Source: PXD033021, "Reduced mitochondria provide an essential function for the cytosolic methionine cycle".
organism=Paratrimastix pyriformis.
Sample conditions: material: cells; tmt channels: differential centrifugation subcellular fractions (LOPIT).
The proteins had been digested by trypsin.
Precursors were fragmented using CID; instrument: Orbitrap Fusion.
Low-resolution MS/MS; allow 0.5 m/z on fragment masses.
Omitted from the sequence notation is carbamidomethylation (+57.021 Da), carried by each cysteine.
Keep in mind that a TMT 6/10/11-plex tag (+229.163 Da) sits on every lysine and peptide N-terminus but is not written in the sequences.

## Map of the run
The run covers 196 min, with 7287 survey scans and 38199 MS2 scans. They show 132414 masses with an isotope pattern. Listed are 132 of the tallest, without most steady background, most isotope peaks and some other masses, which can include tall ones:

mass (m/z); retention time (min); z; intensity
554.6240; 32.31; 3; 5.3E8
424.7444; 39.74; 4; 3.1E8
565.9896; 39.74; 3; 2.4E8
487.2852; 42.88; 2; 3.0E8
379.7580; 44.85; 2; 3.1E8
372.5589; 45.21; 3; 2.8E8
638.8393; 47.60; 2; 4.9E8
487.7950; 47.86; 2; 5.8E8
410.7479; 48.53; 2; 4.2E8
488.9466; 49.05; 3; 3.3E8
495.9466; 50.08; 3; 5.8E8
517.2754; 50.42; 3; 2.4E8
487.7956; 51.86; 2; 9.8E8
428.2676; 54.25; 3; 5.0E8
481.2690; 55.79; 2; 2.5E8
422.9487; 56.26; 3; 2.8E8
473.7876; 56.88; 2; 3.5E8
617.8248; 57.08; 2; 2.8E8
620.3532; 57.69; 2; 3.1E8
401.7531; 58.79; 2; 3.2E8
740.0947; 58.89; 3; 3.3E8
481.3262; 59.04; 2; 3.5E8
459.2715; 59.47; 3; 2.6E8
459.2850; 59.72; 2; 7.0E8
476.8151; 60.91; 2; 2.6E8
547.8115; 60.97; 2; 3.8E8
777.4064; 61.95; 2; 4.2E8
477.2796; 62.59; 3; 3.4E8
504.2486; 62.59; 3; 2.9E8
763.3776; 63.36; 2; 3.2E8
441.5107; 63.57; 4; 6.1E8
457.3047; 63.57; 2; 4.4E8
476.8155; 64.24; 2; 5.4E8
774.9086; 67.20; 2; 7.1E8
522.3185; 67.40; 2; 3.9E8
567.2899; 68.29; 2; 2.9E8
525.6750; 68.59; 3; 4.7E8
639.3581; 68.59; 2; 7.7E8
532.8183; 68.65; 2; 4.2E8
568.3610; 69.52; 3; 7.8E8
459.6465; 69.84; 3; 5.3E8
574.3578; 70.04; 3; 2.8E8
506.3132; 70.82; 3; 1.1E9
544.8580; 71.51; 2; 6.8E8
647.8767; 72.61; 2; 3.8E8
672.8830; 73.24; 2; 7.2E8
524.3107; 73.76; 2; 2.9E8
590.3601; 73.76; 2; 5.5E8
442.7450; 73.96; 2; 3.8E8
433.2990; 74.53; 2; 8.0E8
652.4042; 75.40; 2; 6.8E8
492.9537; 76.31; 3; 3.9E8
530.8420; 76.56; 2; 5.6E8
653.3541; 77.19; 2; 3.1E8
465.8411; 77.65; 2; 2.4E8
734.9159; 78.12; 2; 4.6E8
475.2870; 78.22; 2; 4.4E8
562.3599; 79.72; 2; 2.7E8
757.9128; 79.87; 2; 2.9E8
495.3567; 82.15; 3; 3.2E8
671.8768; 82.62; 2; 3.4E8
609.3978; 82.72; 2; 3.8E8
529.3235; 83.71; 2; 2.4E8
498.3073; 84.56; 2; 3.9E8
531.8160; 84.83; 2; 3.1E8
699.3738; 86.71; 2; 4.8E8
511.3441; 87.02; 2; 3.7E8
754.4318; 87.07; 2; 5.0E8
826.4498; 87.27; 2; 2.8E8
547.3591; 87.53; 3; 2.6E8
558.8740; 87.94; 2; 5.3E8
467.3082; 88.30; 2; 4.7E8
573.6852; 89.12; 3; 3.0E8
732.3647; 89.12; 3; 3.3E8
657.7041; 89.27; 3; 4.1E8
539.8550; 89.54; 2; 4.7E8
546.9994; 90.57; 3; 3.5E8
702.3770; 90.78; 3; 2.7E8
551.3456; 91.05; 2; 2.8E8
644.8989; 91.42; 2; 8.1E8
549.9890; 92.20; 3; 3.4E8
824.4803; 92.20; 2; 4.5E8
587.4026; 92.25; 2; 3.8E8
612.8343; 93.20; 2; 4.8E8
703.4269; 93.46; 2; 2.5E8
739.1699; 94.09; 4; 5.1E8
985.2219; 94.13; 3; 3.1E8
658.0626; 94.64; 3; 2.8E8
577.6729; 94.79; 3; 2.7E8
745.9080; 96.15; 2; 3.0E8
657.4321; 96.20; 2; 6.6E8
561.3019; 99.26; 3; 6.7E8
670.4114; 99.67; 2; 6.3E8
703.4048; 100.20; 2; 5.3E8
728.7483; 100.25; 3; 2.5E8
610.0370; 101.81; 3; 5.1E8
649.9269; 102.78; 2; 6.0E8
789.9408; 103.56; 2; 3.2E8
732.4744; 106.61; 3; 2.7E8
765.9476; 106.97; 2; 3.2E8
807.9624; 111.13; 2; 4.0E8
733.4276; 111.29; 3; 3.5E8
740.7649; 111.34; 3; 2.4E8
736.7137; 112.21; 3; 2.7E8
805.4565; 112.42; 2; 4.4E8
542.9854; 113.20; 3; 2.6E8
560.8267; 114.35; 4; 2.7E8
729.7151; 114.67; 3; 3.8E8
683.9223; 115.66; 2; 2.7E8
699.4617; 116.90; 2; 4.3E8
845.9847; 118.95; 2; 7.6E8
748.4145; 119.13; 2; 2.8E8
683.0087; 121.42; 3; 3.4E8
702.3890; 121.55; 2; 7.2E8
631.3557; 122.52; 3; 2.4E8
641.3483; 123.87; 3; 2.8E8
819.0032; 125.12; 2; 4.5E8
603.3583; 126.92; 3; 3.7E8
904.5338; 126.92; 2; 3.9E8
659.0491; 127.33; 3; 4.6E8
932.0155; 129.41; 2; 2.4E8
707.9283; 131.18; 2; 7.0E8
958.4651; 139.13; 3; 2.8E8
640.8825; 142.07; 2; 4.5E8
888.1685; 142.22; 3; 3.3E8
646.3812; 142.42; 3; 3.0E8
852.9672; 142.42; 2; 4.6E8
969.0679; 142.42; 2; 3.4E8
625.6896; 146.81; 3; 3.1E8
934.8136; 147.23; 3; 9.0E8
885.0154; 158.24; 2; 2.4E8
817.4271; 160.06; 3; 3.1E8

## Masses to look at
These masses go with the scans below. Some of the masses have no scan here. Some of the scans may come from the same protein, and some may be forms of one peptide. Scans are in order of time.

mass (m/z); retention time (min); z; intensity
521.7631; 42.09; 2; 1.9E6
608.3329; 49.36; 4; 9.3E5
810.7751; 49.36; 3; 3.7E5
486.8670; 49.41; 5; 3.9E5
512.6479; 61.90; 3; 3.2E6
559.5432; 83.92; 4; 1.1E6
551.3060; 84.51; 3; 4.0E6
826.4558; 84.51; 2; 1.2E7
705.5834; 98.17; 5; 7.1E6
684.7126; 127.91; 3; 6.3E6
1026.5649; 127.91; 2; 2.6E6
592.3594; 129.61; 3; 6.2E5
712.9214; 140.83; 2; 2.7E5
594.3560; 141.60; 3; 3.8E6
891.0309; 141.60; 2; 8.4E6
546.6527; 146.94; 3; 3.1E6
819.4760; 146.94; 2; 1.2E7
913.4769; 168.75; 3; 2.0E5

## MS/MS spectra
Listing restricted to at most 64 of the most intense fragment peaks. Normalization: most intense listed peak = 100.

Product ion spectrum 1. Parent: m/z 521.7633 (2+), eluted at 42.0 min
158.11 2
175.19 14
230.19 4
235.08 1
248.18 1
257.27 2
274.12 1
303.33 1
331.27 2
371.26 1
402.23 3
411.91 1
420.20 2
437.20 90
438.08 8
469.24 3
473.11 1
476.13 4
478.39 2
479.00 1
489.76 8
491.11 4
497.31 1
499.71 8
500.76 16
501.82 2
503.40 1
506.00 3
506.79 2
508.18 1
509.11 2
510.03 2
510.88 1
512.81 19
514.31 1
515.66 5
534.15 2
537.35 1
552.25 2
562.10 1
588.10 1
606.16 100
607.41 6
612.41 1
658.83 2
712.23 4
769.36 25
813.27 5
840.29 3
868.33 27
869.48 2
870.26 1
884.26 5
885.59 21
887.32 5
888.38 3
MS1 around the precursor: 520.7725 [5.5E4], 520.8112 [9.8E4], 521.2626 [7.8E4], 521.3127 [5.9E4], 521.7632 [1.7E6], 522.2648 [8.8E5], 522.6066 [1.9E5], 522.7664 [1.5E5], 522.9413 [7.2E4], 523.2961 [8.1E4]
Fragment matches: none
Best match: unidentified

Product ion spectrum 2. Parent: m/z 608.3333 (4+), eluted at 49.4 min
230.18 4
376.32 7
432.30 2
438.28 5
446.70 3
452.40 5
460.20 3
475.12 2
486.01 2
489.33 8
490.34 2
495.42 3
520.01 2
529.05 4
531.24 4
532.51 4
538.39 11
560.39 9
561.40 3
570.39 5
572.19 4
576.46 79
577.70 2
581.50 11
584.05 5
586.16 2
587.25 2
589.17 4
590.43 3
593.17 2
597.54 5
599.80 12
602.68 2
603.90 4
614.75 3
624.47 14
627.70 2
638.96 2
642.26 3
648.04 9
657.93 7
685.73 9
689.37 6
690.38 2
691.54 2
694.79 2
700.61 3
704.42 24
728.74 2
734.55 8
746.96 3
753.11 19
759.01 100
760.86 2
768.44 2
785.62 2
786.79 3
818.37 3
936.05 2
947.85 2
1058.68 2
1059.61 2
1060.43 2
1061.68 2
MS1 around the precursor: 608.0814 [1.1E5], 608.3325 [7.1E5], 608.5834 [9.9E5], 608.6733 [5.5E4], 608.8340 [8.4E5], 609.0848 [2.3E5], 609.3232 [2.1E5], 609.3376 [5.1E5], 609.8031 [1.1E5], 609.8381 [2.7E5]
Fragment matches: y1+ +K (376.32) | y2+ +L (489.33) | y3+ +A (560.39) | y4+ +E (689.37) | y5+ +E (818.37) | y10+++ (576.46) | b2+ +TE (460.20) | b3+ +E (589.17) | b4+ +D (704.42) | b5+ +K (1061.68) | b6++ +H (599.80) | b9+++ +REE (538.39) | b10+++ +E (581.50) | b11+++ +E (624.47) | b12+++ +A (648.04) | a2+ (432.30) | y9++ or b13+++ (685.73) | y2+ isotope (490.34) | y4+ isotope (690.38)
Best match: TEEDKHREEEEALK, probability 0.99
Source protein: Pre-mRNA-processing factor 39 (PAPYR_996, A0ABQ8UTB1)

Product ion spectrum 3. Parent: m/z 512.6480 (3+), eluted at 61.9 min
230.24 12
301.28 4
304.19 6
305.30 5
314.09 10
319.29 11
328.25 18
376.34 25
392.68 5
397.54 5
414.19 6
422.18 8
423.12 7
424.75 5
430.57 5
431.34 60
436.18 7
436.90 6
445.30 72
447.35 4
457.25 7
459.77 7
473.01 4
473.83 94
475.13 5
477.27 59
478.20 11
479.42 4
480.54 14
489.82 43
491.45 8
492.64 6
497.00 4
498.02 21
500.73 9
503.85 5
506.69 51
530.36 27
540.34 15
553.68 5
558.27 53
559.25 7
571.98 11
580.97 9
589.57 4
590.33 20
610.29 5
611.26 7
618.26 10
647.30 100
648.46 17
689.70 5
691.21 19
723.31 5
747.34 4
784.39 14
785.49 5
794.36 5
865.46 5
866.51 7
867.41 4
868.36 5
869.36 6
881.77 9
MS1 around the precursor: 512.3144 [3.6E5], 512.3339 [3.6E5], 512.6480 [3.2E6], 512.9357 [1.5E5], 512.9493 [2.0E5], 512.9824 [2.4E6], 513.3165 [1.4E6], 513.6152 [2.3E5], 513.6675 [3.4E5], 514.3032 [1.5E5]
Fragment matches: y1+ +K (376.34) | y2+ +T (477.27) | y3+ +I (590.33) | y4+ +G (647.30) | y5+ +H (784.39) | y7++ +PP (489.82) | b2+ +LN (457.25) | b3+ +T (558.27) | b4++ +P (328.25) | b6++ +PH (445.30) | b7++ +G (473.83) | b9++ +IT (580.97) | b9-H2O++ (571.98) | b8++ or a3+ (530.36) | y8++ or b3-H2O+ (540.34) | precursor-H2O+++ (506.69) | y2+ isotope (478.20) | b3+ isotope (559.25) | y4+ isotope (648.46) | y5+ isotope (785.49)
Best match: LNTPPHGITK, probability 0.99
Source protein: 60S ribosomal protein L7 (PAPYR_6524, A0ABQ8UI34)

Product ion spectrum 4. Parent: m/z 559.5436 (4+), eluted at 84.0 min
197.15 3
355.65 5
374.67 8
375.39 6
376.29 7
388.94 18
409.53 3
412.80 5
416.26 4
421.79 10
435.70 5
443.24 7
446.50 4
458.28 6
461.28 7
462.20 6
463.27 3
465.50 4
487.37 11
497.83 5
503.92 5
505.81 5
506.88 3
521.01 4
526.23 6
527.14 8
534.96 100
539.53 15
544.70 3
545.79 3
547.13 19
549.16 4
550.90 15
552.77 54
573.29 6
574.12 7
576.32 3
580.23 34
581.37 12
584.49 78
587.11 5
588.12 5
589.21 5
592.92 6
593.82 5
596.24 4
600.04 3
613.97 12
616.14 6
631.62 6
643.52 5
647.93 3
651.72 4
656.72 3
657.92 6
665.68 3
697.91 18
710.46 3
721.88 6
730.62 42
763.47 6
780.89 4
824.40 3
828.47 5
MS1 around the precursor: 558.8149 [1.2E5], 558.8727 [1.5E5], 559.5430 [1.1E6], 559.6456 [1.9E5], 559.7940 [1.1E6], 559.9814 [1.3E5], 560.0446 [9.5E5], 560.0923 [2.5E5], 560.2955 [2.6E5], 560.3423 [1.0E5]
Fragment matches: y4+ (458.28) | y5+ +D (573.29) | y6+ +H (710.46) | y7+ +N (824.40) | y9++ +FP (534.96) | y12++ +FED (730.62) | y12+++ (487.37) | y14+++ +PV (552.77) | b2+ +VN (443.24) | b3+ +H (580.23) | b5++ +PV (388.94) | b7++ +FE (527.14) | b8++ +D (584.49) | b3+ isotope (581.37)
Best match: VNHPVFEDFPNHDIAVR, probability 0.99
Source protein: Methionine gamma-lyase (PAPYR_5066, A0ABQ8UQM8)

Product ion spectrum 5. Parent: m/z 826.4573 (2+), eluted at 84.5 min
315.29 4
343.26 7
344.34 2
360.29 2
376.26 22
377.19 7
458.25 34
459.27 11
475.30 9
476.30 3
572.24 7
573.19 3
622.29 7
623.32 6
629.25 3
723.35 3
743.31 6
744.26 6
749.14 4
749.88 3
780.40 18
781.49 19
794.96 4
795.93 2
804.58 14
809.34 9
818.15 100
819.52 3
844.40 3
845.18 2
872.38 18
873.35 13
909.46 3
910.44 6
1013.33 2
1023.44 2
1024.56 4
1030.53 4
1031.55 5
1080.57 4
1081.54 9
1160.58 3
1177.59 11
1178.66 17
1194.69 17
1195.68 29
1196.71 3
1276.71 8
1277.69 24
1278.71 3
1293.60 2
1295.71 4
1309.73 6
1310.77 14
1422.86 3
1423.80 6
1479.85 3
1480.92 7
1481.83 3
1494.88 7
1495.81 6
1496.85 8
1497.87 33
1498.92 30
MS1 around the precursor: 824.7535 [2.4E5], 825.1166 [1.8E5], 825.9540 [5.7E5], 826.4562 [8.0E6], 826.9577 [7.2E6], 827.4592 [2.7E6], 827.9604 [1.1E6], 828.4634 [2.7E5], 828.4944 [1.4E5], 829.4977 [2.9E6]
Fragment matches: y1+ +K (376.26) | y2+ +V (475.30) | y3+ +F (622.29) | y4+ +T (723.35) | y5+ +G (780.40) | y6+ +E (909.46) | y8+ +GN (1080.57) | y9+ +N (1194.69) | y10+ +D (1309.73) | b1+ +L (343.26) | b2+ +D (458.25) | b3+ +N (572.24) | b4+ +G (629.25) | b5+ +N (743.31) | b6+ +E (872.38) | b8+ +GT (1030.53) | b9+ +F (1177.59) | b10+ +V (1276.71) | b9-NH3+ (1160.58) | a1+ (315.29) | a6+ (844.40) | y1+ isotope (377.19) | b2+ isotope (459.27) | y2+ isotope (476.30) | b3+ isotope (573.19)
Best match: LDNGNEGTFVK, probability 0.99
Source protein: 60S ribosomal protein L7 (PAPYR_6524, A0ABQ8UI34)

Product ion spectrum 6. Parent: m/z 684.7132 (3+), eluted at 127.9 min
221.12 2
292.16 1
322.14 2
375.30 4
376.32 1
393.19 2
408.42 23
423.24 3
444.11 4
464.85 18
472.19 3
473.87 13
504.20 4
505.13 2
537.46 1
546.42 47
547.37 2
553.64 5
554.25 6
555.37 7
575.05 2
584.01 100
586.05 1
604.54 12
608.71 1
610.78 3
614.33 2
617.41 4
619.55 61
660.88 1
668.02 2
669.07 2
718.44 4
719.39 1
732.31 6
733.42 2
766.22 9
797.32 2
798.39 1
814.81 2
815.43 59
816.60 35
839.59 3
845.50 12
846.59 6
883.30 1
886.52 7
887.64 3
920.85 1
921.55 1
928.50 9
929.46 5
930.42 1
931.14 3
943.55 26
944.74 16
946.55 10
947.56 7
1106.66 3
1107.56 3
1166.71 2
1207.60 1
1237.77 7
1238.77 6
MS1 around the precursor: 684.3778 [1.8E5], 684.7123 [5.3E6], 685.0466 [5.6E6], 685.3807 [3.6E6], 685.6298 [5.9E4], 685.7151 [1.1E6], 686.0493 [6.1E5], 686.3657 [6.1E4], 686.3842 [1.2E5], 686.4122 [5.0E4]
Fragment matches: y3+ +SIR (375.30) | y4+ +E (504.20) | y5+ +L (617.41) | y6+ +T (718.44) | y7+ +P (815.43) | y7++ (408.42) | y8+ +A (886.52) | y9+ +G (943.55) | y10+ +Y (1106.66) | y11+ +T (1207.60) | y11++ (604.54) | b4+ (732.31) | b5+ +I (845.50) | b6+ +T (946.55) | b6++ (473.87) | b8+ +YG (1166.71) | b8++ (584.01) | b9+ +A (1237.77) | b9++ (619.55) | b10++ +P (668.02) | b13++ +TLE (839.59) | b6-H2O+ (928.50) | b12-H2O++ (766.22) | y4+ isotope (505.13) | y6+ isotope (719.39) | y7+ isotope (816.60) | b5+ isotope (846.59) | y8+ isotope (887.64) | b6-H2O+ isotope (929.46) | y9+ isotope (944.74) | b6+ isotope (947.56) | y10+ isotope (1107.56) | b9+ isotope (1238.77)
Best match: IEPYITYGAPTLESIR, probability 0.99
Source protein: 60S ribosomal protein L7 (PAPYR_6524, A0ABQ8UI34)

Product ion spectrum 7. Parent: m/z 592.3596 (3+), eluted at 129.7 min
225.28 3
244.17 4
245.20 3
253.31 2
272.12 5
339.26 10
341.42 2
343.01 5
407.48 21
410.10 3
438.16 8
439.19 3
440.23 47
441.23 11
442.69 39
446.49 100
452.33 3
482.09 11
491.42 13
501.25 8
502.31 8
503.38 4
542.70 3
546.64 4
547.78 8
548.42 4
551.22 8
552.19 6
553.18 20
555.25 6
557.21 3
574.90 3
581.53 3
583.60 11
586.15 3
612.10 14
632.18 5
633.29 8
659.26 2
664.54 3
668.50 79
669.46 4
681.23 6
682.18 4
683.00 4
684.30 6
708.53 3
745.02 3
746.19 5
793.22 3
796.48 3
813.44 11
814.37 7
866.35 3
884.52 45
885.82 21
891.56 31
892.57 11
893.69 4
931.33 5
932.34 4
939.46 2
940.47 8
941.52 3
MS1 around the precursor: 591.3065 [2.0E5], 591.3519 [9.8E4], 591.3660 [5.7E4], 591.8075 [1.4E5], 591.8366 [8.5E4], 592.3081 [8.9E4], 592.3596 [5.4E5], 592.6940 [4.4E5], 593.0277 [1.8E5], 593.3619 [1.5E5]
Fragment matches: none
Best match: unknown

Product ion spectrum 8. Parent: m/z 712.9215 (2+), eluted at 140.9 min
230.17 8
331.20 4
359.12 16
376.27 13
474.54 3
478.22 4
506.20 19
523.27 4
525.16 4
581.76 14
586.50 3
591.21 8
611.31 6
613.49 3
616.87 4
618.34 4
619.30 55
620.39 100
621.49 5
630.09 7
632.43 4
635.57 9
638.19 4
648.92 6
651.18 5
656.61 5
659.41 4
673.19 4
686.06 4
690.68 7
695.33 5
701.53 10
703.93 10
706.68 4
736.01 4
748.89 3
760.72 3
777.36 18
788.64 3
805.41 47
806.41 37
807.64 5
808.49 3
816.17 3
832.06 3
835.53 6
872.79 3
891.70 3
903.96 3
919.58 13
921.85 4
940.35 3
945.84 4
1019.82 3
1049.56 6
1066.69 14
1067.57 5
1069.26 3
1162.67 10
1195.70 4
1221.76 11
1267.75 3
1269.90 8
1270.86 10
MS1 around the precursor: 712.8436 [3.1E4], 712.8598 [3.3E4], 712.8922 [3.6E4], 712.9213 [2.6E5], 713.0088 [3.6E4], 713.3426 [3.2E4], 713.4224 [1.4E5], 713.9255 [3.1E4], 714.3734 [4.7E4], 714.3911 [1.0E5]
Fragment matches: y1+ +K (376.27) | y2+ +F (523.27) | y3+ +P (620.39) | y4+ +W (806.41) | y5+ +L (919.58) | y6+ +F (1066.69) | b1+ +E (359.12) | b2+ +F (506.20) | b3+ +L (619.30) | b4+ +W (805.41) | a1+ (331.20) | a2+ (478.22) | a3+ (591.21) | a4+ (777.36) | precursor-H2O++ (703.93) | y3+ isotope (621.49) | y6+ isotope (1067.57)
Best match: EFLWPFK, probability 0.99
Source protein: 60S ribosomal protein L7 (PAPYR_6524, A0ABQ8UI34)

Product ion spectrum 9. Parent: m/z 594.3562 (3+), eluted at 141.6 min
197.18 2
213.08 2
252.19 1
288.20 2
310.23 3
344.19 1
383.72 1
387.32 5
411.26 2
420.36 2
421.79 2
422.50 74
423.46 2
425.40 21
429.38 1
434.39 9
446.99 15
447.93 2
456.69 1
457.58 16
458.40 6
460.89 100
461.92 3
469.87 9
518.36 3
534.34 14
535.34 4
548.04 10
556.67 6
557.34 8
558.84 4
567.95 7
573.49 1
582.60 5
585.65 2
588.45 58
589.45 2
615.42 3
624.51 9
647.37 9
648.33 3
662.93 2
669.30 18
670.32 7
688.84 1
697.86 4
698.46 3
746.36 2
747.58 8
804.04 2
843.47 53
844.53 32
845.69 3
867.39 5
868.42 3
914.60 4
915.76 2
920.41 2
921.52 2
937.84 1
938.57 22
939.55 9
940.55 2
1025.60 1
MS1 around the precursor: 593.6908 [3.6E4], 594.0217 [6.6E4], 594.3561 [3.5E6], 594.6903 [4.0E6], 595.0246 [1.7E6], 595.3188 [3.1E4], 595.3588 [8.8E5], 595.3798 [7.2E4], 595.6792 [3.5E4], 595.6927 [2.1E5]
Fragment matches: y3+ +VIR (387.32) | y4+ +F (534.34) | y5+ +L (647.37) | y7+ +PV (843.47) | y7++ (422.50) | y8+ +A (914.60) | y12++ (662.93) | b4+ (669.30) | b6+ +PT (867.39) | b6++ (434.39) | b7+ +A (938.57) | b7++ (469.87) | b8++ +P (518.36) | b9++ +V (567.95) | b10++ +L (624.51) | b11++ +F (697.86) | b12++ +V (747.58) | b13++ +I (804.04) | y10-H2O++ (548.04) | b7-H2O+ (920.41) | b7-H2O++ (460.89) | b9-H2O++ (558.84) | b10-H2O++ (615.42) | y8++ or b2+ (457.58) | precursor-H2O+++ (588.45) | y4+ isotope (535.34) | y5+ isotope (648.33) | b4+ isotope (670.32) | y7+ isotope (844.53) | b6+ isotope (868.42) | y8+ isotope (915.76) | b7-H2O+ isotope (921.52) | b7+ isotope (939.55)
Best match: NIPDPTAPVLFVIR, probability 0.99
Source protein: 60S ribosomal protein L7 (PAPYR_6524, A0ABQ8UI34)

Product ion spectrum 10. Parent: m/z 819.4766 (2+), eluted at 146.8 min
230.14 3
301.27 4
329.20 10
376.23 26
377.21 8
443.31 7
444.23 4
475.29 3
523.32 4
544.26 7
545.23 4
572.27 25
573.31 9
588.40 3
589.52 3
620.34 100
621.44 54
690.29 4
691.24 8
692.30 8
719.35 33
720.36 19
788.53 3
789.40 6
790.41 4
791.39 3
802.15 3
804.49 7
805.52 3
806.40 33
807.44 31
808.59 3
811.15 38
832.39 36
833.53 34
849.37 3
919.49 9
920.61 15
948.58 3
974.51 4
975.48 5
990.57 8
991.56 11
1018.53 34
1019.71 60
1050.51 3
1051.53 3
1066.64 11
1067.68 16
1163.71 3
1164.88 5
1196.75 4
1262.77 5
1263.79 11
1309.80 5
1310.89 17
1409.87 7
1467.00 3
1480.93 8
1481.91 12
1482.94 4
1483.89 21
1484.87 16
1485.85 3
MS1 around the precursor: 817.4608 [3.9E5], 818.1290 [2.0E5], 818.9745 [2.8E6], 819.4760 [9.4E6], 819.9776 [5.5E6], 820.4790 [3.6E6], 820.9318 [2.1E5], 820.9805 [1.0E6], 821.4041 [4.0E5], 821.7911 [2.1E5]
Compared with scan 8, the neutral mass is about 213.11 Da heavier. The peaks in common include that scan's y1+, y2+, y3+, y4+, y5+ and y6+. Moved by the same mass: scan 8's b1+ to 572.27 (b3+ here), b2+ to 719.35 (b4+ here), b3+ to 832.39 (b5+ here), b4+ to 1018.53 (b6+ here).
Fragment matches: y1+ +K (376.23) | y2+ +F (523.32) | y3+ +P (620.34) | y4+ +W (806.40) | y5+ +L (919.49) | y6+ +F (1066.64) | y8+ +NE (1309.80) | b1+ +V (329.20) | b2+ +N (443.31) | b3+ +E (572.27) | b4+ +F (719.35) | b5+ +L (832.39) | b6+ +W (1018.53) | b8+ +PF (1262.77) | y4-NH3+ (789.40) | a1+ (301.27) | a3+ (544.26) | a5+ (804.49) | a6+ (990.57) | y1+ isotope (377.21) | b3+ isotope (573.31) | y3+ isotope (621.44) | b4+ isotope (720.36)
Best match: VNEFLWPFK, probability 0.99
Source protein: 60S ribosomal protein L7 (PAPYR_6524, A0ABQ8UI34)

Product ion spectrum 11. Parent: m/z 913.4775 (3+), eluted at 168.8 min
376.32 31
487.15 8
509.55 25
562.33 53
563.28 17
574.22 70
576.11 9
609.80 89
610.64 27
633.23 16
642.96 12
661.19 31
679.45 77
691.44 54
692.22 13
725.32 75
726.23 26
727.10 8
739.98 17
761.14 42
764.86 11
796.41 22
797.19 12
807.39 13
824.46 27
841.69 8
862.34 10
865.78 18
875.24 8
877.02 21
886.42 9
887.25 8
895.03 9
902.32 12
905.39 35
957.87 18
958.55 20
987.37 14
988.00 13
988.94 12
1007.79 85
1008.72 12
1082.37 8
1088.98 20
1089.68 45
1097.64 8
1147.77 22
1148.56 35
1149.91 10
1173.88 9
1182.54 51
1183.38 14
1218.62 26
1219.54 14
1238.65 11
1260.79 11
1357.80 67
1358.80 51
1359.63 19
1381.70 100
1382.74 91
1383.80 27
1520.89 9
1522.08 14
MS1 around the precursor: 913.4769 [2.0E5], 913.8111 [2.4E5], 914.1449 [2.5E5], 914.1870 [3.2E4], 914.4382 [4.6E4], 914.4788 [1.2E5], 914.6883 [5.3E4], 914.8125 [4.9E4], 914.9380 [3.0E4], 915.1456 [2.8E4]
Fragment matches: y1+ +K (376.32) | y2+ +W (562.33) | y3+ +Y (725.32) | y4+ +V (824.46) | y5+ +Y (987.37) | y7+ +LC (1260.79) | y8+ +P (1357.80) | y8++ (679.45) | y9+ +Y (1520.89) | y9++ (761.14) | b3+ +ACL (574.22) | b4+ +S (661.19) | b6+ +PF (905.39) | b9+ +LEA (1218.62) | b9++ (609.80) | b10+ +Y (1381.70) | b10++ (691.44) | b11++ +P (739.98) | b14++ +LCY (957.87) | b15++ +V (1007.79) | b16++ +Y (1088.98) | b17++ +W (1182.54) | y4-NH3+ (807.39) | y10++ or b12++ (796.41) | b8+ or y6+ (1147.77) | y2+ isotope (563.28) | y3+ isotope (726.23) | y8+ isotope (1358.80) | b10+ isotope (1382.74)
Best match: ACLSPFLEAYPLCYVYWK, probability 0.99
Source protein: Pre-mRNA-processing factor 39 (PAPYR_996, A0ABQ8UTB1)

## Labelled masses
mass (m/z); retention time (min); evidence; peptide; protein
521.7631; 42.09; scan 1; no label; -
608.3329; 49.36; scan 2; TEEDKHREEEEALK; Pre-mRNA-processing factor 39 (A0ABQ8UTB1)
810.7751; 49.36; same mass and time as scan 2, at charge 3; TEEDKHREEEEALK; Pre-mRNA-processing factor 39 (A0ABQ8UTB1)
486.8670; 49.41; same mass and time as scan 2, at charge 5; TEEDKHREEEEALK; Pre-mRNA-processing factor 39 (A0ABQ8UTB1)
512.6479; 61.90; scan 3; LNTPPHGITK; 60S ribosomal protein L7 (A0ABQ8UI34)
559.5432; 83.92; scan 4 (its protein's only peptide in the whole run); VNHPVFEDFPNHDIAVR; Methionine gamma-lyase (A0ABQ8UQM8) (rests on one peptide)
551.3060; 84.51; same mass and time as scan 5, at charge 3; LDNGNEGTFVK; 60S ribosomal protein L7 (A0ABQ8UI34)
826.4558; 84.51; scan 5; LDNGNEGTFVK; 60S ribosomal protein L7 (A0ABQ8UI34)
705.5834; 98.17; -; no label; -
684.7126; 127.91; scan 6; IEPYITYGAPTLESIR; 60S ribosomal protein L7 (A0ABQ8UI34)
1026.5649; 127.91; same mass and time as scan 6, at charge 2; IEPYITYGAPTLESIR; 60S ribosomal protein L7 (A0ABQ8UI34)
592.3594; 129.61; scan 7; no label; -
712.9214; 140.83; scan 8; EFLWPFK; 60S ribosomal protein L7 (A0ABQ8UI34)
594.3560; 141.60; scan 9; NIPDPTAPVLFVIR; 60S ribosomal protein L7 (A0ABQ8UI34)
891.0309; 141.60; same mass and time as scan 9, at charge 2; NIPDPTAPVLFVIR; 60S ribosomal protein L7 (A0ABQ8UI34)
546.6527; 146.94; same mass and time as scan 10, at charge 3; VNEFLWPFK; 60S ribosomal protein L7 (A0ABQ8UI34)
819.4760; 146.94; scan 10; VNEFLWPFK; 60S ribosomal protein L7 (A0ABQ8UI34)
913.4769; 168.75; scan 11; ACLSPFLEAYPLCYVYWK; Pre-mRNA-processing factor 39 (A0ABQ8UTB1)

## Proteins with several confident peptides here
- Scans 2 and 11: 2 peptides of Pre-mRNA-processing factor 39 (PAPYR_996, A0ABQ8UTB1). These scans cover residues 54-67 and 111-128 of its 331 residues.
- Scans 3, 5, 6, 8, 9 and 10: 6 peptides of 60S ribosomal protein L7 (PAPYR_6524, A0ABQ8UI34). These scans cover residues 80-93, 113-123, 135-150 and 204-222 of its 248 residues.